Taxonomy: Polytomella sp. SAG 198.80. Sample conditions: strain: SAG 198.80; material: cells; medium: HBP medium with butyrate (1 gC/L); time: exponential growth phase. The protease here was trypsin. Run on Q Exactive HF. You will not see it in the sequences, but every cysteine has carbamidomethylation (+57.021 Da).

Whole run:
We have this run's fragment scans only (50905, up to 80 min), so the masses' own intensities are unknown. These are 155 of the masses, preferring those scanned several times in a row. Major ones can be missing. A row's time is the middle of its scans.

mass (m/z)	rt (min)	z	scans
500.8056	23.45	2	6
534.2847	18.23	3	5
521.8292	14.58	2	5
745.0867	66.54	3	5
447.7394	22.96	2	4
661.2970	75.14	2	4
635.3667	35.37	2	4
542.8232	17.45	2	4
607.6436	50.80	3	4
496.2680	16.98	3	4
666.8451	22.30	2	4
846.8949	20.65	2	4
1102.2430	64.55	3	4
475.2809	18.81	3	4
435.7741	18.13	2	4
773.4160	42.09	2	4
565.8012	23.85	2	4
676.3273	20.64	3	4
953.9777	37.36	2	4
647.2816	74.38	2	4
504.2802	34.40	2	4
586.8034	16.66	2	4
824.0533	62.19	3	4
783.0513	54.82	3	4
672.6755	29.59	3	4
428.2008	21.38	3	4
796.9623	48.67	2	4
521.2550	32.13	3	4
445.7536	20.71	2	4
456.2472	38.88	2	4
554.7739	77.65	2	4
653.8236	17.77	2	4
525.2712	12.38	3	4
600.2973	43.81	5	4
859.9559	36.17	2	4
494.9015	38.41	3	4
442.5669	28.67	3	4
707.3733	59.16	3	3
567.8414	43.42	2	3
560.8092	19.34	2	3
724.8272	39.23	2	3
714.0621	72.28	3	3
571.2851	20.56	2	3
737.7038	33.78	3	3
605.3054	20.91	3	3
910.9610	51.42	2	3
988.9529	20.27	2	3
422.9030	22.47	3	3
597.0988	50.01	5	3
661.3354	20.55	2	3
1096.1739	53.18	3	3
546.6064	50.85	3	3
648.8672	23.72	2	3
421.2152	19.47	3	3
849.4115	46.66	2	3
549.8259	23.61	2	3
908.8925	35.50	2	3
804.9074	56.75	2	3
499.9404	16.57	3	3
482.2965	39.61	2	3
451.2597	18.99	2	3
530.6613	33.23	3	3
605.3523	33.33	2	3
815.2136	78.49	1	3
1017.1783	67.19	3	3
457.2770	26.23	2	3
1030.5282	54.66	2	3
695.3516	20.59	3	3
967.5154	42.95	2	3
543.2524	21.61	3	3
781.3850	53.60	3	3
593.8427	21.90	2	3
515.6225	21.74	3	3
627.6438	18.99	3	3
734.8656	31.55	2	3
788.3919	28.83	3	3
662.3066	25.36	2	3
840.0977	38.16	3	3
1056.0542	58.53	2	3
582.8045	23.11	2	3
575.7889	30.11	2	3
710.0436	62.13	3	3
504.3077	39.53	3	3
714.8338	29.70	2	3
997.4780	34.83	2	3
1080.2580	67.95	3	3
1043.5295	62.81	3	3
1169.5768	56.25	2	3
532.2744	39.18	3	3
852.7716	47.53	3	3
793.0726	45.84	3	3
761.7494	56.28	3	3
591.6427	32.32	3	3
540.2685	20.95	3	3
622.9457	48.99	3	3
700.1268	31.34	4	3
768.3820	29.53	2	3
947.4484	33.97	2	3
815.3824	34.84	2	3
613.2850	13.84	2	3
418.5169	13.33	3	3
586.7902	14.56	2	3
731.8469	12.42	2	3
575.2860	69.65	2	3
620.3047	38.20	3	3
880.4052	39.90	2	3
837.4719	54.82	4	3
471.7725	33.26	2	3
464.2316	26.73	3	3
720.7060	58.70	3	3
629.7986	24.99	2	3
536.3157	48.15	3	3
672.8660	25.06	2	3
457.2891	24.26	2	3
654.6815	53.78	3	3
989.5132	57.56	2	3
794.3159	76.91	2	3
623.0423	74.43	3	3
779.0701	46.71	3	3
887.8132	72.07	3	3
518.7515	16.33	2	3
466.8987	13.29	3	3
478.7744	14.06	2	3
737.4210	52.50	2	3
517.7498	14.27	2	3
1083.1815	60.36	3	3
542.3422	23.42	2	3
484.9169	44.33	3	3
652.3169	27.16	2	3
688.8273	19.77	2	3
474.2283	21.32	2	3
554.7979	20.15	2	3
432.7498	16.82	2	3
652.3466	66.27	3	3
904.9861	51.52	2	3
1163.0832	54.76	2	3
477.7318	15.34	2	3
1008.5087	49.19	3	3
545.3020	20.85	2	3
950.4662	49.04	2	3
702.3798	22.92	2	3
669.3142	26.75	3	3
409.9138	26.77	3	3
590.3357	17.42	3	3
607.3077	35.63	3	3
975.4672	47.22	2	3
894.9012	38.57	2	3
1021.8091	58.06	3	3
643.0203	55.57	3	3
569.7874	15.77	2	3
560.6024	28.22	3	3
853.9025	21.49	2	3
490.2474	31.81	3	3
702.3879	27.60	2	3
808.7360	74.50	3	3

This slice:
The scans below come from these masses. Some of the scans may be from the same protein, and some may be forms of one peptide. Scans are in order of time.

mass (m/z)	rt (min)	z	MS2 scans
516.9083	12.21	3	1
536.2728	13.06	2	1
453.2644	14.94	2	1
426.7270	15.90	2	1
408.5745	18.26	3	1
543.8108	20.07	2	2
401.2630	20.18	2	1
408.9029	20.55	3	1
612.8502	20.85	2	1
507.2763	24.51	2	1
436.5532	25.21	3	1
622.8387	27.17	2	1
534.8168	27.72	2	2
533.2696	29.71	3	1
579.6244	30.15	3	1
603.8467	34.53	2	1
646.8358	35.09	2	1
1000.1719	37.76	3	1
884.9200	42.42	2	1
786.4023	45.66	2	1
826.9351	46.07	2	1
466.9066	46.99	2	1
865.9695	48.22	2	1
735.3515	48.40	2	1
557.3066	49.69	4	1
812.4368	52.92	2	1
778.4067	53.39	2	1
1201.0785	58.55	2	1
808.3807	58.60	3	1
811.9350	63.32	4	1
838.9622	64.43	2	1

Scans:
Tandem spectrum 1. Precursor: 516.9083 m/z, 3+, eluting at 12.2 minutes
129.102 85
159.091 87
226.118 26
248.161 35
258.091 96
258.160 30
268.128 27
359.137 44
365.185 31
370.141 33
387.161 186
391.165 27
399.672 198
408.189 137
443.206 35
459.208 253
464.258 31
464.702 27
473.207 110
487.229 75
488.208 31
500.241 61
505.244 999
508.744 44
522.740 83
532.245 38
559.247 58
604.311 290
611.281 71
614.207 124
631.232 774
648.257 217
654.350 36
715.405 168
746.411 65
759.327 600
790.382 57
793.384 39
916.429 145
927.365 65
Likeliest peptide: RDDEDKWVPCTK (prob. 99%)
Source protein: Small ribosomal subunit protein uS5 (PPAR00522_LOCUS13820, A0A7S0V6W1, Polytomella parva)
Peaks accounted for: 248.161 = y2; 408.189 = y3; 505.244 = y4; 604.311 = y5; 387.161 = b3; 631.232 = b5; 759.327 = b6; 473.207 = b7++; 522.740 = b8++; 129.102 = y1-H2O; 391.165 = y3-NH3; 487.229 = y4-H2O; 508.744 = y8-NH3++; 614.207 = b5-NH3; 258.091 = int. PC; 359.137 = int. PCT; 559.247 = int. EDKW; 159.091 = imm. W

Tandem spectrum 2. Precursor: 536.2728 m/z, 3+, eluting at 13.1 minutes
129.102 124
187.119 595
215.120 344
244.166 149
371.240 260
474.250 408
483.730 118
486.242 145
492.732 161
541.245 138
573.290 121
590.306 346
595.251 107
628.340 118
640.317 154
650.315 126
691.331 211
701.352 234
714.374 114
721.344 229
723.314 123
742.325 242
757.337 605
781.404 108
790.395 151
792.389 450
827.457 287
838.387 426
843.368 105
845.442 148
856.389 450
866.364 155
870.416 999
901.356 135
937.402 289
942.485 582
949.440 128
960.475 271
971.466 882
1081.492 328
Likeliest peptide: DVIVVDQHQEEAPK (prob. 90%)
Source protein: Uncharacterized protein (PPAR00522_LOCUS6464, A0A7S0YH17, Polytomella parva)
Peaks accounted for: 244.166 = y2; 573.290 = y5; 701.352 = y6; 483.730 = y8++; 1081.492 = y9; 541.245 = y9++; 640.317 = y11++; 129.102 = y1-H2O; 949.440 = y8-NH3

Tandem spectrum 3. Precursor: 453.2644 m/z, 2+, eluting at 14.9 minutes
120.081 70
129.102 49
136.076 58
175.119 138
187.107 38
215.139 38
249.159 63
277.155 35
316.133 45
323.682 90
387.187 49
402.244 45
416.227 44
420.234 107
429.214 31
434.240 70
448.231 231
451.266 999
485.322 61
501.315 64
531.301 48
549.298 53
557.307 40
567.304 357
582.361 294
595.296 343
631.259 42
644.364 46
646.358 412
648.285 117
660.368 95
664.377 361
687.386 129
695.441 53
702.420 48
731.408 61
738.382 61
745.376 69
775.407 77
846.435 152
Likeliest peptide: LQYVGVAR (prob. 99%)
Source protein: Glutaredoxin domain-containing protein (PPAR00522_LOCUS6182, A0A7S0UUM8, Polytomella parva)
Peaks accounted for: 175.119 = y1; 402.244 = y4; 501.315 = y5; 664.377 = y6; 660.368 = b6; 731.408 = b7; 775.407 = y7-NH3; 136.076 = imm. Y

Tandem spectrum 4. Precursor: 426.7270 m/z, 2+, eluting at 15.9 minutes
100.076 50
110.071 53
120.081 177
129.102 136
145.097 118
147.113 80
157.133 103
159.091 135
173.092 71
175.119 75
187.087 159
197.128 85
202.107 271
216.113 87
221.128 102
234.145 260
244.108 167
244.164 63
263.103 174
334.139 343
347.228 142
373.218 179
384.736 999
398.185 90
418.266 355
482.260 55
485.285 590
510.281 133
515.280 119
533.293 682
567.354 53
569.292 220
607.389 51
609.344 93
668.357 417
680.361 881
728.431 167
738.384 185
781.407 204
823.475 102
Likeliest peptide: ATFDALSK (prob. 99%)
Source protein: Small ribosomal subunit protein uS5 (PPAR00522_LOCUS13820, A0A7S0V6W1, Polytomella parva)
Peaks accounted for: 147.113 = y1; 234.145 = y2; 347.228 = y3; 418.266 = y4; 533.293 = y5; 680.361 = y6; 781.407 = y7; 173.092 = b2; 129.102 = y1-H2O; 515.280 = y5-H2O; 145.097 = a2; 334.139 = int. FDA; 120.081 = imm. F

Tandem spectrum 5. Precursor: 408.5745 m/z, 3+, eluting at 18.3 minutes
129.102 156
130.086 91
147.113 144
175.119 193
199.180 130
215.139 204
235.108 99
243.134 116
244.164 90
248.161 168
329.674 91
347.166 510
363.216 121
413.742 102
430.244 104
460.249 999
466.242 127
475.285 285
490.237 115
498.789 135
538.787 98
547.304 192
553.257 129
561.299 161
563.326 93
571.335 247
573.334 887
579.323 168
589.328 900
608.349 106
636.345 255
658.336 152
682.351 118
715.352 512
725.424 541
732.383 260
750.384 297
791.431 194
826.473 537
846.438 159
Likeliest peptide: INGLTHLNITK (prob. 99%)
Source protein: Adenylosuccinate synthetase (A6XGV9, Polytomella parva)
Peaks accounted for: 147.113 = y1; 248.161 = y2; 475.285 = y4; 725.424 = y6; 363.216 = y6++; 826.473 = y7; 413.742 = y7++; 498.789 = y9++; 636.345 = b6; 129.102 = y1-H2O; 130.086 = y1-NH3; 571.335 = y5-NH3; 547.304 = y10-NH3++; 846.438 = b8-NH3; 608.349 = a6

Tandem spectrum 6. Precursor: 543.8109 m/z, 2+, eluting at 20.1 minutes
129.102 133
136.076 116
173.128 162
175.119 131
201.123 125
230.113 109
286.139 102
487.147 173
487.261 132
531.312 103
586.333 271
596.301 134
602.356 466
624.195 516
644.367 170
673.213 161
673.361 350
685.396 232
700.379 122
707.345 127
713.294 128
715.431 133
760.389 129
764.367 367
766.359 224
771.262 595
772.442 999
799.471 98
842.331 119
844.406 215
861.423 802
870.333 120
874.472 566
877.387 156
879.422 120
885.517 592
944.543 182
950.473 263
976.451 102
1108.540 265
Likeliest peptide: AAATGLAEAIAK (prob. 90%)
Source protein: Uncharacterized protein (PPAR00522_LOCUS21968, A0A7S0VWS2, Polytomella parva)
Peaks accounted for: 531.312 = y5; 602.356 = y6; 715.431 = y7; 772.442 = y8; 944.543 = y10; 129.102 = y1-H2O; 201.123 = y2-NH3; 230.113 = int. ATG

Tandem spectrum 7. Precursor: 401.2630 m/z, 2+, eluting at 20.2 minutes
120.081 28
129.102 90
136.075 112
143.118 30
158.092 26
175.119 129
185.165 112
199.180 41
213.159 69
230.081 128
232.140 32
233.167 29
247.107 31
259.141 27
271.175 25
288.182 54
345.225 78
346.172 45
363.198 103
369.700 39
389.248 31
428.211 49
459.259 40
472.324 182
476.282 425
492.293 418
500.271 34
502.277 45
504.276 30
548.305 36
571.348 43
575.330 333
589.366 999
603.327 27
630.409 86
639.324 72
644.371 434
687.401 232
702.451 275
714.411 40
Likeliest peptide: VLILSTR (prob. 98%)
Source protein: Brix domain-containing protein (PPAR00522_LOCUS21075, A0A7S0VNY4, Polytomella parva)
Peaks accounted for: 175.119 = y1; 363.198 = y3; 476.282 = y4; 589.366 = y5; 702.451 = y6; 213.159 = b2; 158.092 = y1-NH3; 259.141 = y2-NH3; 346.172 = y3-NH3; 459.259 = y4-NH3; 185.165 = a2

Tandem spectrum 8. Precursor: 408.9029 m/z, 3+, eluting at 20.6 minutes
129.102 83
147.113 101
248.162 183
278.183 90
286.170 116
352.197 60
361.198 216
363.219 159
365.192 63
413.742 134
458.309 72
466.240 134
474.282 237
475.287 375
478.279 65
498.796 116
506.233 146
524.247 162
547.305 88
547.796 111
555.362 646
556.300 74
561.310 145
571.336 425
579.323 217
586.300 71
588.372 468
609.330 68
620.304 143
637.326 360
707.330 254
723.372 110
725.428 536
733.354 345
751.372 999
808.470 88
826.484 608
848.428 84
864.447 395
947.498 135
Against scan 5, this peptide measures about 0.99 Da heavier. Recurring here: scan 5's y1, y2, y4, y6, y6++, y7, y7++ and y9++. Moved by the same mass: that scan's b6 to 637.326.
Likeliest peptide: IN[+0.9840]GLTHLNITK (prob. 99%)
Source protein: Adenylosuccinate synthetase (A6XGV9, Polytomella parva)
Peaks accounted for: 147.113 = y1; 248.162 = y2; 475.287 = y4; 588.372 = y5; 725.428 = y6; 363.219 = y6++; 826.484 = y7; 413.742 = y7++; 498.796 = y9++; 556.300 = y10++; 637.326 = b6; 864.447 = b8; 129.102 = y1-H2O; 571.336 = y5-NH3; 808.470 = y7-H2O; 547.305 = y10-H2O++; 547.796 = y10-NH3++; 620.304 = b6-NH3; 609.330 = a6; 352.197 = int. LTH; 365.192 = int. HLN; 466.240 = int. THLN; 478.279 = int. HLNI

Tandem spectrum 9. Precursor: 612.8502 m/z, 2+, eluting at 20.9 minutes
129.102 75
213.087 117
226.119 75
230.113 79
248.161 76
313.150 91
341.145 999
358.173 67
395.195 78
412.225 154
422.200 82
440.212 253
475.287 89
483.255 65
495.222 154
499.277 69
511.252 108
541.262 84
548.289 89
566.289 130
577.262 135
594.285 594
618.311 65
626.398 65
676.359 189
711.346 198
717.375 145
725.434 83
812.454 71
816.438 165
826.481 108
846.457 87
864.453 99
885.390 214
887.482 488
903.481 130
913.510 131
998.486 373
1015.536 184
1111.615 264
Same neutral mass as scan 8, at another charge and at about the same time. Recurring here: that scan's b8, y2, y4, y6 and y7.
Likeliest peptide: IN[+0.9840]GLTHLNITK (prob. 85%)
Source protein: Adenylosuccinate synthetase (A6XGV9, Polytomella parva)
Peaks accounted for: 248.161 = y2; 475.287 = y4; 725.434 = y6; 826.481 = y7; 1111.615 = y10; 864.453 = b8; 129.102 = y1-H2O; 846.457 = b8-H2O

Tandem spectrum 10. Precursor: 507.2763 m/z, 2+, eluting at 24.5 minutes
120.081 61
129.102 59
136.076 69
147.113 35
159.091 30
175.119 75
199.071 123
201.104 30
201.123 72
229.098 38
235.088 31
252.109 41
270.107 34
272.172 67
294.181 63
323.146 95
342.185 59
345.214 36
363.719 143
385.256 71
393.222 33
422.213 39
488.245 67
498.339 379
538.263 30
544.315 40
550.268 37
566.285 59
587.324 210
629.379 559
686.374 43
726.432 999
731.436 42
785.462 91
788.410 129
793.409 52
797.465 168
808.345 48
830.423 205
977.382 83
Likeliest peptide: DTAPMIIPR (prob. 99%)
Source protein: Uncharacterized protein (PPAR00522_LOCUS21968, A0A7S0VWS2, Polytomella parva)
Peaks accounted for: 175.119 = y1; 272.172 = y2; 385.256 = y3; 498.339 = y4; 629.379 = y5; 726.432 = y6; 363.719 = y6++; 797.465 = y7; 199.071 = b2-H2O; 270.107 = b3-H2O; 201.104 = int. PM-CO; 229.098 = int. PM; 342.185 = int. PMI

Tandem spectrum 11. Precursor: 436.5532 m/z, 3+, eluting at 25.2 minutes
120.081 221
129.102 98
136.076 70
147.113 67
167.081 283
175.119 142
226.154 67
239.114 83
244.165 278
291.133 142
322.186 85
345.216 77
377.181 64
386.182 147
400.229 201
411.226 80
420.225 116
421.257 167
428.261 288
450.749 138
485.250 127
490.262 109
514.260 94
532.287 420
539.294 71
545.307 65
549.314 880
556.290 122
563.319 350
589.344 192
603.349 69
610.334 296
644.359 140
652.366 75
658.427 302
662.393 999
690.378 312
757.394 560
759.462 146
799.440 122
Likeliest peptide: EMFTHVFATPK (prob. 99%)
Source protein: Brix domain-containing protein (PPAR00522_LOCUS21075, A0A7S0VNY4, Polytomella parva)
Peaks accounted for: 147.113 = y1; 244.165 = y2; 345.216 = y3; 563.319 = y5; 662.393 = y6; 799.440 = y7; 400.229 = y7++; 450.749 = y8++; 129.102 = y1-H2O; 226.154 = y2-H2O; 545.307 = y5-H2O; 386.182 = int. FTH; 485.250 = int. FTHV; 120.081 = imm. F

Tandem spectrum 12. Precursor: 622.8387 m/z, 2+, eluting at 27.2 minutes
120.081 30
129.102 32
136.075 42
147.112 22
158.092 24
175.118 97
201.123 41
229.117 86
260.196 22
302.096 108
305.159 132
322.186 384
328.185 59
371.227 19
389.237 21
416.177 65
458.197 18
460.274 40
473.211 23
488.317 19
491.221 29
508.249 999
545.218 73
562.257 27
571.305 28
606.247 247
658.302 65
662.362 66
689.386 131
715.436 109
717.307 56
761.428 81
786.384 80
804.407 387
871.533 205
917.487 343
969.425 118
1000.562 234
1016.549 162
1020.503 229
Likeliest peptide: LDVLDTQAEIK (prob. 99%)
Source protein: Adenylosuccinate synthetase (A6XGV9, Polytomella parva)
Peaks accounted for: 147.112 = y1; 260.196 = y2; 389.237 = y3; 460.274 = y4; 804.407 = y7; 917.487 = y8; 1016.549 = y9; 229.117 = b2; 328.185 = b3; 129.102 = y1-H2O; 371.227 = y3-H2O; 571.305 = y5-NH3; 201.123 = a2; 416.177 = int. DTQA

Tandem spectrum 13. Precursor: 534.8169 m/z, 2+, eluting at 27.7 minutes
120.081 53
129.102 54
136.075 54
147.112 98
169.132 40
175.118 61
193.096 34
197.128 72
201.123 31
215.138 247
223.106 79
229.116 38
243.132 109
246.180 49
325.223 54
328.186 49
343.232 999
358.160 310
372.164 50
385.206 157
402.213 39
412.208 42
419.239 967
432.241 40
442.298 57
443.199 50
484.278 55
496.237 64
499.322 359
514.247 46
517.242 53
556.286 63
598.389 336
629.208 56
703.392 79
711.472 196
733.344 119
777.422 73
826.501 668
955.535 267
Likeliest peptide: LEDLVGVPVK (prob. 99%)
Source protein: Adenylosuccinate synthetase (A6XGV9, Polytomella parva)
Peaks accounted for: 147.112 = y1; 246.180 = y2; 343.232 = y3; 442.298 = y4; 499.322 = y5; 598.389 = y6; 711.472 = y7; 826.501 = y8; 955.535 = y9; 243.132 = b2; 358.160 = b3; 129.102 = y1-H2O; 325.223 = y3-H2O; 215.138 = a2; 169.132 = int. VP-CO; 197.128 = int. VP; 201.123 = int. DL-CO; 229.116 = int. DL; 328.186 = int. DLV; 385.206 = int. DLVG

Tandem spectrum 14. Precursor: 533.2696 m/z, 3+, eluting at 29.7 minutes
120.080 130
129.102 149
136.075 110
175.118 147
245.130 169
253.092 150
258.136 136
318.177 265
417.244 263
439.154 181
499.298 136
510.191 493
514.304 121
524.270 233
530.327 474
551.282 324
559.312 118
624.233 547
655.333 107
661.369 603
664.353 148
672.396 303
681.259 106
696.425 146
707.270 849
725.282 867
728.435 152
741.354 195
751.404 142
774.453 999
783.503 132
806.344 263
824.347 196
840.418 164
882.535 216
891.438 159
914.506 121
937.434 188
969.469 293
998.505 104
Likeliest peptide: DHADANTVIMLVGNK (prob. 99%)
Source protein: Uncharacterized protein (PPAR00522_LOCUS6464, A0A7S0YH17, Polytomella parva)
Peaks accounted for: 318.177 = y3; 417.244 = y4; 530.327 = y5; 661.369 = y6; 774.453 = y7; 253.092 = b2; 439.154 = b4; 510.191 = b5; 624.233 = b6; 725.282 = b7; 824.347 = b8; 937.434 = b9; 129.102 = y1-H2O; 664.353 = y13-H2O++; 707.270 = b7-H2O; 806.344 = b8-H2O; 245.130 = int. IM

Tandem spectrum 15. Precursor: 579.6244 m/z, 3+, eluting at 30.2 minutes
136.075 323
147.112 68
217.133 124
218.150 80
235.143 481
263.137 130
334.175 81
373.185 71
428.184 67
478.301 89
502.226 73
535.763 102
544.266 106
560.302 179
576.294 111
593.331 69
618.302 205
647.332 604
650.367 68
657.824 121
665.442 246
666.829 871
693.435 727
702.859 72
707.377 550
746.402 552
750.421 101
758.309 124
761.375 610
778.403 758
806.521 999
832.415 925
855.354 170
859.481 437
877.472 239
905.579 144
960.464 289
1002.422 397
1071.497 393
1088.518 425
Likeliest peptide: YVAAPFQEHTDFLAK (prob. 99%)
Source protein: Small ribosomal subunit protein uS5 (PPAR00522_LOCUS13820, A0A7S0V6W1, Polytomella parva)
Peaks accounted for: 147.112 = y1; 218.150 = y2; 478.301 = y4; 593.331 = y5; 960.464 = y8; 1088.518 = y9; 618.302 = y10++; 666.829 = y11++; 263.137 = b2; 334.175 = b3; 576.294 = y5-NH3; 1071.497 = y9-NH3; 535.763 = y9-H2O++; 657.824 = y11-H2O++; 778.403 = y14-H2O++; 235.143 = a2; 373.185 = int. PFQ; 502.226 = int. PFQE; 136.075 = imm. Y

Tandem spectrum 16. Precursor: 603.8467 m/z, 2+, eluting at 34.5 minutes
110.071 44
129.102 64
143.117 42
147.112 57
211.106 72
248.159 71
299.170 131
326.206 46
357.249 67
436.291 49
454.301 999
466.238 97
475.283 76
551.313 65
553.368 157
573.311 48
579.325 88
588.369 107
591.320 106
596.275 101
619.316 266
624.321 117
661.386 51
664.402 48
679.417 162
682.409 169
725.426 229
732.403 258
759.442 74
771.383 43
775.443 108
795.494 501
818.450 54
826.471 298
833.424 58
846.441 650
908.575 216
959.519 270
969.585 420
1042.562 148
Compared with scan 5, the neutral mass is about 17.02 Da lighter. Shared peaks include scan 5's y1, y2, y4, y6 and y7. Shifted by that mass: that scan's b6 to 619.316.
Likeliest peptide: IN[-17.0265]GLTHLNITK (prob. 70%)
Source protein: Adenylosuccinate synthetase (A6XGV9, Polytomella parva), if the peptide is right
Peaks accounted for: 147.112 = y1; 248.159 = y2; 475.283 = y4; 588.369 = y5; 725.426 = y6; 826.471 = y7; 211.106 = b2; 619.316 = b6; 732.403 = b7; 846.441 = b8; 959.519 = b9; 129.102 = y1-H2O; 1042.562 = b10-H2O; 591.320 = a6; 818.450 = a8; 466.238 = int. THLN; 110.071 = imm. H

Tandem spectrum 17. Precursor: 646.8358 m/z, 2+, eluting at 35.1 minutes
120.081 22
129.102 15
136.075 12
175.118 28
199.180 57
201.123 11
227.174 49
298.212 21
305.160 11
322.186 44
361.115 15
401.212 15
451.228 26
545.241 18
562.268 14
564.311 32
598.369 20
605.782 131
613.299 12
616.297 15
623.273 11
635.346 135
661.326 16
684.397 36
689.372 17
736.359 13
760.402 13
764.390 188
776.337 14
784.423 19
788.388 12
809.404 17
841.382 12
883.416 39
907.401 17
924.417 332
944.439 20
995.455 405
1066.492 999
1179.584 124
Likeliest peptide: ILAACEALEFR (prob. 99%)
Source protein: Uncharacterized protein (PPAR00522_LOCUS21968, A0A7S0VWS2, Polytomella parva)
Peaks accounted for: 175.118 = y1; 322.186 = y2; 451.228 = y3; 564.311 = y4; 635.346 = y5; 764.390 = y6; 924.417 = y7; 995.455 = y8; 1066.492 = y9; 1179.584 = y10; 227.174 = b2; 298.212 = b3; 305.160 = y2-NH3; 907.401 = y7-NH3; 199.180 = a2; 361.115 = int. ACE; 120.081 = imm. F

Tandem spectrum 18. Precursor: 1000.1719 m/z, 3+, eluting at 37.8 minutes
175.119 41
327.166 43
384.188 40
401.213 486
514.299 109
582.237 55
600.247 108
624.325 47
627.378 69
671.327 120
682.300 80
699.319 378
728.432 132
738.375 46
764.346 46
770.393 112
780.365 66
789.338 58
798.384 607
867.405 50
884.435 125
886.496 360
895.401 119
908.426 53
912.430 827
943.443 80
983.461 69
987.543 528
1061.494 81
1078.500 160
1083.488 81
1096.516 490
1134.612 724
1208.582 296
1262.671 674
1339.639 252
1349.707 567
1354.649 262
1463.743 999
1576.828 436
Likeliest peptide: HFNSNVVNPSPTQLNSGAFTSATLIPER (prob. 99%)
Source protein: Uncharacterized protein (PPAR00522_LOCUS21968, A0A7S0VWS2, Polytomella parva)
Peaks accounted for: 175.119 = y1; 401.213 = y3; 514.299 = y4; 627.378 = y5; 728.432 = y6; 886.496 = y8; 987.543 = y9; 1134.612 = y10; 1262.671 = y12; 1349.707 = y13; 1463.743 = y14; 1576.828 = y15; 600.247 = b5; 699.319 = b6; 798.384 = b7; 912.430 = b8; 1096.516 = b10; 384.188 = y3-NH3; 582.237 = b5-H2O; 682.300 = b6-NH3; 895.401 = b8-NH3; 1078.500 = b10-H2O; 671.327 = a6; 770.393 = a7; 884.435 = a8; 327.166 = int. PTQ

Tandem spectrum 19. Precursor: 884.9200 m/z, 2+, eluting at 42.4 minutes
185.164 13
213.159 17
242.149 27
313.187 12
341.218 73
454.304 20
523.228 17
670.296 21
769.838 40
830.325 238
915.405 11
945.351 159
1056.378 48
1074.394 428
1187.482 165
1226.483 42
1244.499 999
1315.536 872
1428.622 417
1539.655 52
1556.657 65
Likeliest peptide: VLQLAGIEDCFTCSR (prob. 99%)
Source protein: Small ribosomal subunit protein uS5 (PPAR00522_LOCUS13820, A0A7S0V6W1, Polytomella parva)
Peaks accounted for: 523.228 = y4; 670.296 = y5; 830.325 = y6; 945.351 = y7; 1074.394 = y8; 1187.482 = y9; 1244.499 = y10; 1315.536 = y11; 1428.622 = y12; 213.159 = b2; 341.218 = b3; 454.304 = b4; 1056.378 = y8-H2O; 1226.483 = y10-H2O; 1539.655 = y13-NH3; 769.838 = y13-H2O++; 185.164 = a2; 242.149 = int. LQ; 313.187 = int. QLA

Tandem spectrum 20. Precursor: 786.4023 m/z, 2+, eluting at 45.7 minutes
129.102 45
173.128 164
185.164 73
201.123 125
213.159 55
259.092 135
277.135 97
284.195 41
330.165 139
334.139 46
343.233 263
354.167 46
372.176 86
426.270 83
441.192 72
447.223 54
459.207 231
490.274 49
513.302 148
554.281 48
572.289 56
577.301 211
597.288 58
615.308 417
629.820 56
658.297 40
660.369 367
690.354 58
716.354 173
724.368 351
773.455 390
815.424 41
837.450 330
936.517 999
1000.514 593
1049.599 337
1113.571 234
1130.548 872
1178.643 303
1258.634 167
Likeliest peptide: SLEEIYLFSM[+15.9949]PVK (prob. 99%)
Source protein: Small ribosomal subunit protein uS5 (PPAR00522_LOCUS13820, A0A7S0V6W1, Polytomella parva)
Peaks accounted for: 343.233 = y3; 577.301 = y5; 724.368 = y6; 837.450 = y7; 1000.514 = y8; 201.123 = b2; 330.165 = b3; 459.207 = b4; 572.289 = b5; 129.102 = y1-H2O; 426.270 = y4-CH4SO; 513.302 = y5-CH4SO; 660.369 = y6-CH4SO; 773.455 = y7-CH4SO; 936.517 = y8-CH4SO; 1049.599 = y9-CH4SO; 1178.643 = y10-CH4SO; 441.192 = b4-H2O; 554.281 = b5-H2O; 173.128 = a2; 354.167 = int. LEE-H2O; 372.176 = int. LEE

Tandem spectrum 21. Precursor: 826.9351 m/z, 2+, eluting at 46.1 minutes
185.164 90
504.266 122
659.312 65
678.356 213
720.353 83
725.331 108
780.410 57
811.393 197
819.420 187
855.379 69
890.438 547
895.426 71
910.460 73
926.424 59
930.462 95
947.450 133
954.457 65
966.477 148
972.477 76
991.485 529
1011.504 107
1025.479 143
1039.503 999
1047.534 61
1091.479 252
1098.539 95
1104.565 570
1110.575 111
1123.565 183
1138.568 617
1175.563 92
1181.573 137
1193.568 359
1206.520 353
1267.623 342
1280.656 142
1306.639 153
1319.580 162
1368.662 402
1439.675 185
Likeliest peptide: ALVTYITPDFADVAR isolated at M+1 (prob. 90%)
Source protein: AAA+ ATPase domain-containing protein (PPAR00522_LOCUS18300, A0A7S0VCJ1, Polytomella parva)
Peaks accounted for: 678.356 = y6; 890.438 = y8; 991.485 = y9; 1104.565 = y10; 1267.623 = y11; 1368.662 = y12

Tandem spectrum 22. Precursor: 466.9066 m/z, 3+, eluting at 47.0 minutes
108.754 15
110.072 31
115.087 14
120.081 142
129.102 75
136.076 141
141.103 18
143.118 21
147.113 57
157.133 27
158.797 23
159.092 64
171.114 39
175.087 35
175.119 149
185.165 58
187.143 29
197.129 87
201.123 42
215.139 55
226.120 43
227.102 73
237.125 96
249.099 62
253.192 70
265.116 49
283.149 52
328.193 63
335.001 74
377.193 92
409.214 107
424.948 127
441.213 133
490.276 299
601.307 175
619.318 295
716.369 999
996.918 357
Likeliest peptide: TYGFLTPELW[+15.9949]R (prob. 90%)
Source protein: Small ribosomal subunit protein uS5 (PPAR00522_LOCUS13820, A0A7S0V6W1, Polytomella parva)
Peaks accounted for: 175.119 = y1; 377.193 = y2; 490.276 = y3; 619.318 = y4; 716.369 = y5; 409.214 = y6++; 265.116 = b2; 601.307 = y4-H2O; 237.125 = a2; 187.143 = int. LT-CO; 197.129 = int. LT-H2O; 215.139 = int. LT; 227.102 = int. PE; 120.081 = imm. F; 136.076 = imm. Y; 159.092 = imm. W

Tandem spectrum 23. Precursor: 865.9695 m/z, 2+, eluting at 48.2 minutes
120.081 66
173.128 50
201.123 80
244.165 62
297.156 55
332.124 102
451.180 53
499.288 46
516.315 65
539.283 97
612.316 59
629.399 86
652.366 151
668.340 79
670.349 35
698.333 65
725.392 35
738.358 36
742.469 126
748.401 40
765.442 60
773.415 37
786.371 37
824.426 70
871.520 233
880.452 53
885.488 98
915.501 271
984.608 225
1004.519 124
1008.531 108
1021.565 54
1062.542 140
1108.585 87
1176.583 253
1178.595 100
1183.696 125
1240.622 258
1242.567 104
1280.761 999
Likeliest peptide: DSFTPAQLELIQQLK (prob. 99%)
Source protein: CRAL-TRIO domain-containing protein (PPAR00522_LOCUS22163, A0A7S0VLS0, Polytomella parva)
Peaks accounted for: 516.315 = y4; 629.399 = y5; 742.469 = y6; 871.520 = y7; 984.608 = y8; 1183.696 = y10; 1280.761 = y11; 451.180 = b4; 499.288 = y4-NH3; 332.124 = b3-H2O; 297.156 = int. PAQ; 539.283 = int. PAQLE; 652.366 = int. PAQLEL; 120.081 = imm. F

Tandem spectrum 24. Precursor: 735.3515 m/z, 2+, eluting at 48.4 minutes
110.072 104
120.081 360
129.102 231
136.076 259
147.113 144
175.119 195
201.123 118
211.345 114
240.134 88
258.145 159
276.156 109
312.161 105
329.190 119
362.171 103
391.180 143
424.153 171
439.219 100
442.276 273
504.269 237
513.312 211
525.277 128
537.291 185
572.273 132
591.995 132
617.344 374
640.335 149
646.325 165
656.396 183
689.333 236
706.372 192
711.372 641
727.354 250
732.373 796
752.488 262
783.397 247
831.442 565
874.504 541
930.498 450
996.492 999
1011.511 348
Likeliest peptide: M[+15.9949]EFDVVDILDEK isolated at M+1 (prob. 99%)
Source protein: Glutaredoxin domain-containing protein (PPAR00522_LOCUS6182, A0A7S0UUM8, Polytomella parva)
Peaks accounted for: 147.113 = y1; 276.156 = y2; 391.180 = y3; 504.269 = y4; 617.344 = y5; 732.373 = y6; 831.442 = y7; 930.498 = y8; 424.153 = b3; 129.102 = y1-H2O; 258.145 = y2-H2O; 362.171 = int. FDV; 120.081 = imm. F

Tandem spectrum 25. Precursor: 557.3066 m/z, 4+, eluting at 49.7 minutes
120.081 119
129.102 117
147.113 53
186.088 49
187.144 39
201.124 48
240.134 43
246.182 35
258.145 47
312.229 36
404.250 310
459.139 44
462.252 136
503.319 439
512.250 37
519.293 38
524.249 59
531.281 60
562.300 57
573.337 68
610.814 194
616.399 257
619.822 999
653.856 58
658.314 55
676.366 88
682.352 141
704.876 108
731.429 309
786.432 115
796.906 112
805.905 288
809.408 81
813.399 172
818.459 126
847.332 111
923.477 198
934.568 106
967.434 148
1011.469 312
Likeliest peptide: KVSDTIAAHLSDLGSDLVSAVK (prob. 99%)
Source protein: Glutaredoxin domain-containing protein (PPAR00522_LOCUS6182, A0A7S0UUM8, Polytomella parva)
Peaks accounted for: 147.113 = y1; 246.182 = y2; 404.250 = y4; 503.319 = y5; 616.399 = y6; 731.429 = y7; 818.459 = y8; 531.281 = b5; 786.432 = b8; 462.252 = b9++; 619.822 = b12++; 676.366 = b13++; 704.876 = b14++; 805.905 = b16++; 129.102 = y1-H2O; 610.814 = b12-H2O++; 796.906 = b16-H2O++; 201.124 = int. LS; 240.134 = int. LGS-H2O; 258.145 = int. LGS

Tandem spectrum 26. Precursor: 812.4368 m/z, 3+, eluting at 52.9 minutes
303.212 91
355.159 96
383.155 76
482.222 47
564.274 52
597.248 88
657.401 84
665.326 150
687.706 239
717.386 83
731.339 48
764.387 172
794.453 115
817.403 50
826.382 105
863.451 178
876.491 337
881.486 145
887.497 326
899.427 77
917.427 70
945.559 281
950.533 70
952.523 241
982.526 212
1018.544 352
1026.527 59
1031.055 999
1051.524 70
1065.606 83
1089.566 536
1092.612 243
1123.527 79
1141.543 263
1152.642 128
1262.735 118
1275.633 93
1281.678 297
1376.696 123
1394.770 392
Likeliest peptide: IVCPPDPFLLESLASHGVVVQR isolated at M+2 (prob. 90%)
Source protein: AAA+ ATPase domain-containing protein (PPAR00522_LOCUS18300, A0A7S0VCJ1, Polytomella parva)
Peaks accounted for: 657.401 = y6; 794.453 = y7; 881.486 = y8; 952.523 = y9; 1065.606 = y10; 1152.642 = y11; 1281.678 = y12; 1394.770 = y13; 876.491 = y16++; 982.526 = y18++; 1031.055 = y19++; 687.706 = y19+++

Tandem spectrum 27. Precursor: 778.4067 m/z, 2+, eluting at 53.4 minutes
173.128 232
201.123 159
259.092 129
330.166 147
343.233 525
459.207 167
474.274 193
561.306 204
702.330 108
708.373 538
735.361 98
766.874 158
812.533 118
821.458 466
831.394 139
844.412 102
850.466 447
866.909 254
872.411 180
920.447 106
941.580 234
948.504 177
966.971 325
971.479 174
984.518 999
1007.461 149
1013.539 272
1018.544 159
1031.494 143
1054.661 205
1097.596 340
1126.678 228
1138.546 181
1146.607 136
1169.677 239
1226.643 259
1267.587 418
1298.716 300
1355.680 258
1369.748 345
Compared with scan 20, the neutral mass is about 15.99 Da lighter. Shared peaks include scan 20's b2, b3, b4 and y3. Moved by the same mass: scan 20's y5 to 561.306, y6 to 708.373, y7 to 821.458, y8 to 984.518.
Likeliest peptide: SLEEIYLFSMPVK (prob. 99%)
Source protein: Small ribosomal subunit protein uS5 (PPAR00522_LOCUS13820, A0A7S0V6W1, Polytomella parva)
Peaks accounted for: 343.233 = y3; 474.274 = y4; 561.306 = y5; 708.373 = y6; 821.458 = y7; 984.518 = y8; 1097.596 = y9; 1226.643 = y10; 1355.680 = y11; 201.123 = b2; 330.166 = b3; 459.207 = b4; 735.361 = b6; 173.128 = a2; 259.092 = int. EE

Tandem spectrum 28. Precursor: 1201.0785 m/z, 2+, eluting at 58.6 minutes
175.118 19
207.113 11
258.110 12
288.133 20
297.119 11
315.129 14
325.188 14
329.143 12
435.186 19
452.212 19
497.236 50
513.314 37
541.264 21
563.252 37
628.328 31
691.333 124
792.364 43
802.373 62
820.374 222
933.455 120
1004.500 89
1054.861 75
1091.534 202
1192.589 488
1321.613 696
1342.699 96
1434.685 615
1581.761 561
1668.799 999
Likeliest peptide: FSAEQGLSFIETSALESTNVDR (prob. 99%)
Source protein: Uncharacterized protein (PPAR00522_LOCUS6464, A0A7S0YH17, Polytomella parva)
Peaks accounted for: 175.118 = y1; 691.333 = y6; 933.455 = y8; 1004.500 = y9; 1091.534 = y10; 1192.589 = y11; 1321.613 = y12; 1434.685 = y13; 1668.799 = y15; 435.186 = b4; 563.252 = b5; 820.374 = b8; 1581.761 = b15; 288.133 = b3-H2O; 802.373 = b8-H2O; 207.113 = a2; 297.119 = int. EQG-H2O; 315.129 = int. EQG; 329.143 = int. AEQ

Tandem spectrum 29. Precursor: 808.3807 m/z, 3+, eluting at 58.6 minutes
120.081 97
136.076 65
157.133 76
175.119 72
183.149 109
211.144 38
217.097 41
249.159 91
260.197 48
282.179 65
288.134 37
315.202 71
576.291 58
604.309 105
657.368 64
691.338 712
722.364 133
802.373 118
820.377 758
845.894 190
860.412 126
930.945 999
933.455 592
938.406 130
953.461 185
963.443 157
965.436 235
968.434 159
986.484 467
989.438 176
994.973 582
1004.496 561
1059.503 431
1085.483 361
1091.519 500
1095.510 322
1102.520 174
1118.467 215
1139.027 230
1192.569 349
Likeliest peptide: unassigned

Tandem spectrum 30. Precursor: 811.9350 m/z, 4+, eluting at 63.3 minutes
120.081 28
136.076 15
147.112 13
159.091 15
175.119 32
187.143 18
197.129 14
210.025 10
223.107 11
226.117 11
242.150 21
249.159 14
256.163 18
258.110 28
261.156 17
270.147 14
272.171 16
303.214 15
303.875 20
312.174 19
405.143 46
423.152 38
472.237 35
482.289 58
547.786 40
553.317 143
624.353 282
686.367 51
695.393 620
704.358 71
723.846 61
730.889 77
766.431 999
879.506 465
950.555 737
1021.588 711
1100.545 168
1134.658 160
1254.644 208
Likeliest peptide: SSTM[+15.9949]VTPLLHGLPMASLSAAELAALAAAAAVHR (prob. 90%)
Source protein: Uncharacterized protein (PPAR00522_LOCUS21968, A0A7S0VWS2, Polytomella parva)
Peaks accounted for: 175.119 = y1; 312.174 = y2; 482.289 = y4; 553.317 = y5; 624.353 = y6; 695.393 = y7; 766.431 = y8; 879.506 = y9; 950.555 = y10; 1021.588 = y11; 1134.658 = y12; 423.152 = b4; 258.110 = b3-H2O; 405.143 = b4-H2O; 242.150 = int. AAV; 256.163 = int. LAA

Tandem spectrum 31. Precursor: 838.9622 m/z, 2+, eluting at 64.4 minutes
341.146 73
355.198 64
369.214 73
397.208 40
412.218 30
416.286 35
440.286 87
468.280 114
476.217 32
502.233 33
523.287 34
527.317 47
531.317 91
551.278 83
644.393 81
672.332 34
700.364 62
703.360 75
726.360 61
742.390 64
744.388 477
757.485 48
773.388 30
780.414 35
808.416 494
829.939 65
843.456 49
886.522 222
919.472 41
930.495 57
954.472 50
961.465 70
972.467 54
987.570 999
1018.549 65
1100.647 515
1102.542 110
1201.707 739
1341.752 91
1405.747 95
Likeliest peptide: GLTGM[+15.9949]TITELIDAVVK (prob. 99%)
Source protein: Glutaredoxin domain-containing protein (PPAR00522_LOCUS6182, A0A7S0UUM8, Polytomella parva)
Peaks accounted for: 416.286 = y4; 531.317 = y5; 644.393 = y6; 757.485 = y7; 886.522 = y8; 987.570 = y9; 1100.647 = y10; 1201.707 = y11; 1405.747 = y13; 476.217 = b5; 412.218 = b5-CH4SO; 672.332 = b7-H2O; 773.388 = b8-H2O; 829.939 = precursor-H2O++

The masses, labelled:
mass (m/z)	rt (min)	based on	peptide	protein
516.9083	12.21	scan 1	RDDEDKWVPCTK	Small ribosomal subunit protein uS5 (A0A7S0V6W1)
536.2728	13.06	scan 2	DVIVVDQHQEEAPK	Uncharacterized protein (A0A7S0YH17)
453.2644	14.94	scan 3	LQYVGVAR	Glutaredoxin domain-containing protein (A0A7S0UUM8)
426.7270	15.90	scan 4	ATFDALSK	Small ribosomal subunit protein uS5 (A0A7S0V6W1)
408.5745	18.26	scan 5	INGLTHLNITK	Adenylosuccinate synthetase (A6XGV9)
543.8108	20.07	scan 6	AAATGLAEAIAK	Uncharacterized protein (A0A7S0VWS2)
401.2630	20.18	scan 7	VLILSTR	Brix domain-containing protein (A0A7S0VNY4)
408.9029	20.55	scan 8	IN[+0.9840]GLTHLNITK	Adenylosuccinate synthetase (A6XGV9)
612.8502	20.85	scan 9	IN[+0.9840]GLTHLNITK	Adenylosuccinate synthetase (A6XGV9)
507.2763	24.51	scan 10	DTAPMIIPR	Uncharacterized protein (A0A7S0VWS2)
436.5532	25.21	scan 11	EMFTHVFATPK	Brix domain-containing protein (A0A7S0VNY4)
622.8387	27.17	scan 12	LDVLDTQAEIK	Adenylosuccinate synthetase (A6XGV9)
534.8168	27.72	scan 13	LEDLVGVPVK	Adenylosuccinate synthetase (A6XGV9)
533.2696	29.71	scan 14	DHADANTVIMLVGNK	Uncharacterized protein (A0A7S0YH17)
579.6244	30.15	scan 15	YVAAPFQEHTDFLAK	Small ribosomal subunit protein uS5 (A0A7S0V6W1)
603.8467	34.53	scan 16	IN[-17.0265]GLTHLNITK (uncertain)	Adenylosuccinate synthetase (A6XGV9), if the peptide is right
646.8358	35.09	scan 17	ILAACEALEFR	Uncharacterized protein (A0A7S0VWS2)
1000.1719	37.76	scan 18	HFNSNVVNPSPTQLNSGAFTSATLIPER	Uncharacterized protein (A0A7S0VWS2)
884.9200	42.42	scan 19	VLQLAGIEDCFTCSR	Small ribosomal subunit protein uS5 (A0A7S0V6W1)
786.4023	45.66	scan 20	SLEEIYLFSM[+15.9949]PVK	Small ribosomal subunit protein uS5 (A0A7S0V6W1)
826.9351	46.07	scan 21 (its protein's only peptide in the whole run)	ALVTYITPDFADVAR isolated at M+1	AAA+ ATPase domain-containing protein (A0A7S0VCJ1) (rests on one peptide)
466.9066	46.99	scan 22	TYGFLTPELW[+15.9949]R	Small ribosomal subunit protein uS5 (A0A7S0V6W1)
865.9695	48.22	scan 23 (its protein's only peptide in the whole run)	DSFTPAQLELIQQLK	CRAL-TRIO domain-containing protein (A0A7S0VLS0) (rests on one peptide)
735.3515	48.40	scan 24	M[+15.9949]EFDVVDILDEK isolated at M+1	Glutaredoxin domain-containing protein (A0A7S0UUM8)
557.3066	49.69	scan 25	KVSDTIAAHLSDLGSDLVSAVK	Glutaredoxin domain-containing protein (A0A7S0UUM8)
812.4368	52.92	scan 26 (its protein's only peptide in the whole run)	IVCPPDPFLLESLASHGVVVQR isolated at M+2	AAA+ ATPase domain-containing protein (A0A7S0VCJ1) (rests on one peptide)
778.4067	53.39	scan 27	SLEEIYLFSMPVK	Small ribosomal subunit protein uS5 (A0A7S0V6W1)
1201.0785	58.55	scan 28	FSAEQGLSFIETSALESTNVDR	Uncharacterized protein (A0A7S0YH17)
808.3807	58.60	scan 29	not assigned	-
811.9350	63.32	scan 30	SSTM[+15.9949]VTPLLHGLPMASLSAAELAALAAAAAVHR	Uncharacterized protein (A0A7S0VWS2)
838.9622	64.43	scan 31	GLTGM[+15.9949]TITELIDAVVK	Glutaredoxin domain-containing protein (A0A7S0UUM8)

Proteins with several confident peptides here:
- Scans 1, 4, 15, 19, 20, 22 and 27: 6 peptides of Small ribosomal subunit protein uS5 (PPAR00522_LOCUS13820, A0A7S0V6W1, Polytomella parva). These scans cover residues 33-44, 56-68, 192-206, 218-236 and 240-254 of its 267 residues.
- Scans 2, 14 and 28: 3 peptides of Uncharacterized protein (PPAR00522_LOCUS6464, A0A7S0YH17, Polytomella parva). These scans cover residues 112-126, 143-164 and 196-209 of its 215 residues.
- Scans 3, 24, 25 and 31: 4 peptides of Glutaredoxin domain-containing protein (PPAR00522_LOCUS6182, A0A7S0UUM8, Polytomella parva). These scans cover residues 97-126, 212-227 and 259-270 of its 320 residues.
- Scans 5, 8, 9, 12 and 13: 3 peptides of Adenylosuccinate synthetase (A6XGV9, Polytomella parva). These scans cover residues 10-31 and 91-100 of its 119 residues. Scan 16 may belong here too.
- Scans 6, 10, 17, 18 and 30: 5 peptides of Uncharacterized protein (PPAR00522_LOCUS21968, A0A7S0VWS2, Polytomella parva). These scans cover residues 196-223, 262-273, 363-371 and 433-476 of its 527 residues.
- Scans 7 and 11: 2 peptides of Brix domain-containing protein (PPAR00522_LOCUS21075, A0A7S0VNY4, Polytomella parva). These scans cover residues 41-47 and 162-172 of its 262 residues.
- Scans 21 and 26: 2 peptides of AAA+ ATPase domain-containing protein (PPAR00522_LOCUS18300, A0A7S0VCJ1, Polytomella parva). These scans cover residues 477-498 and 877-891 of its 916 residues.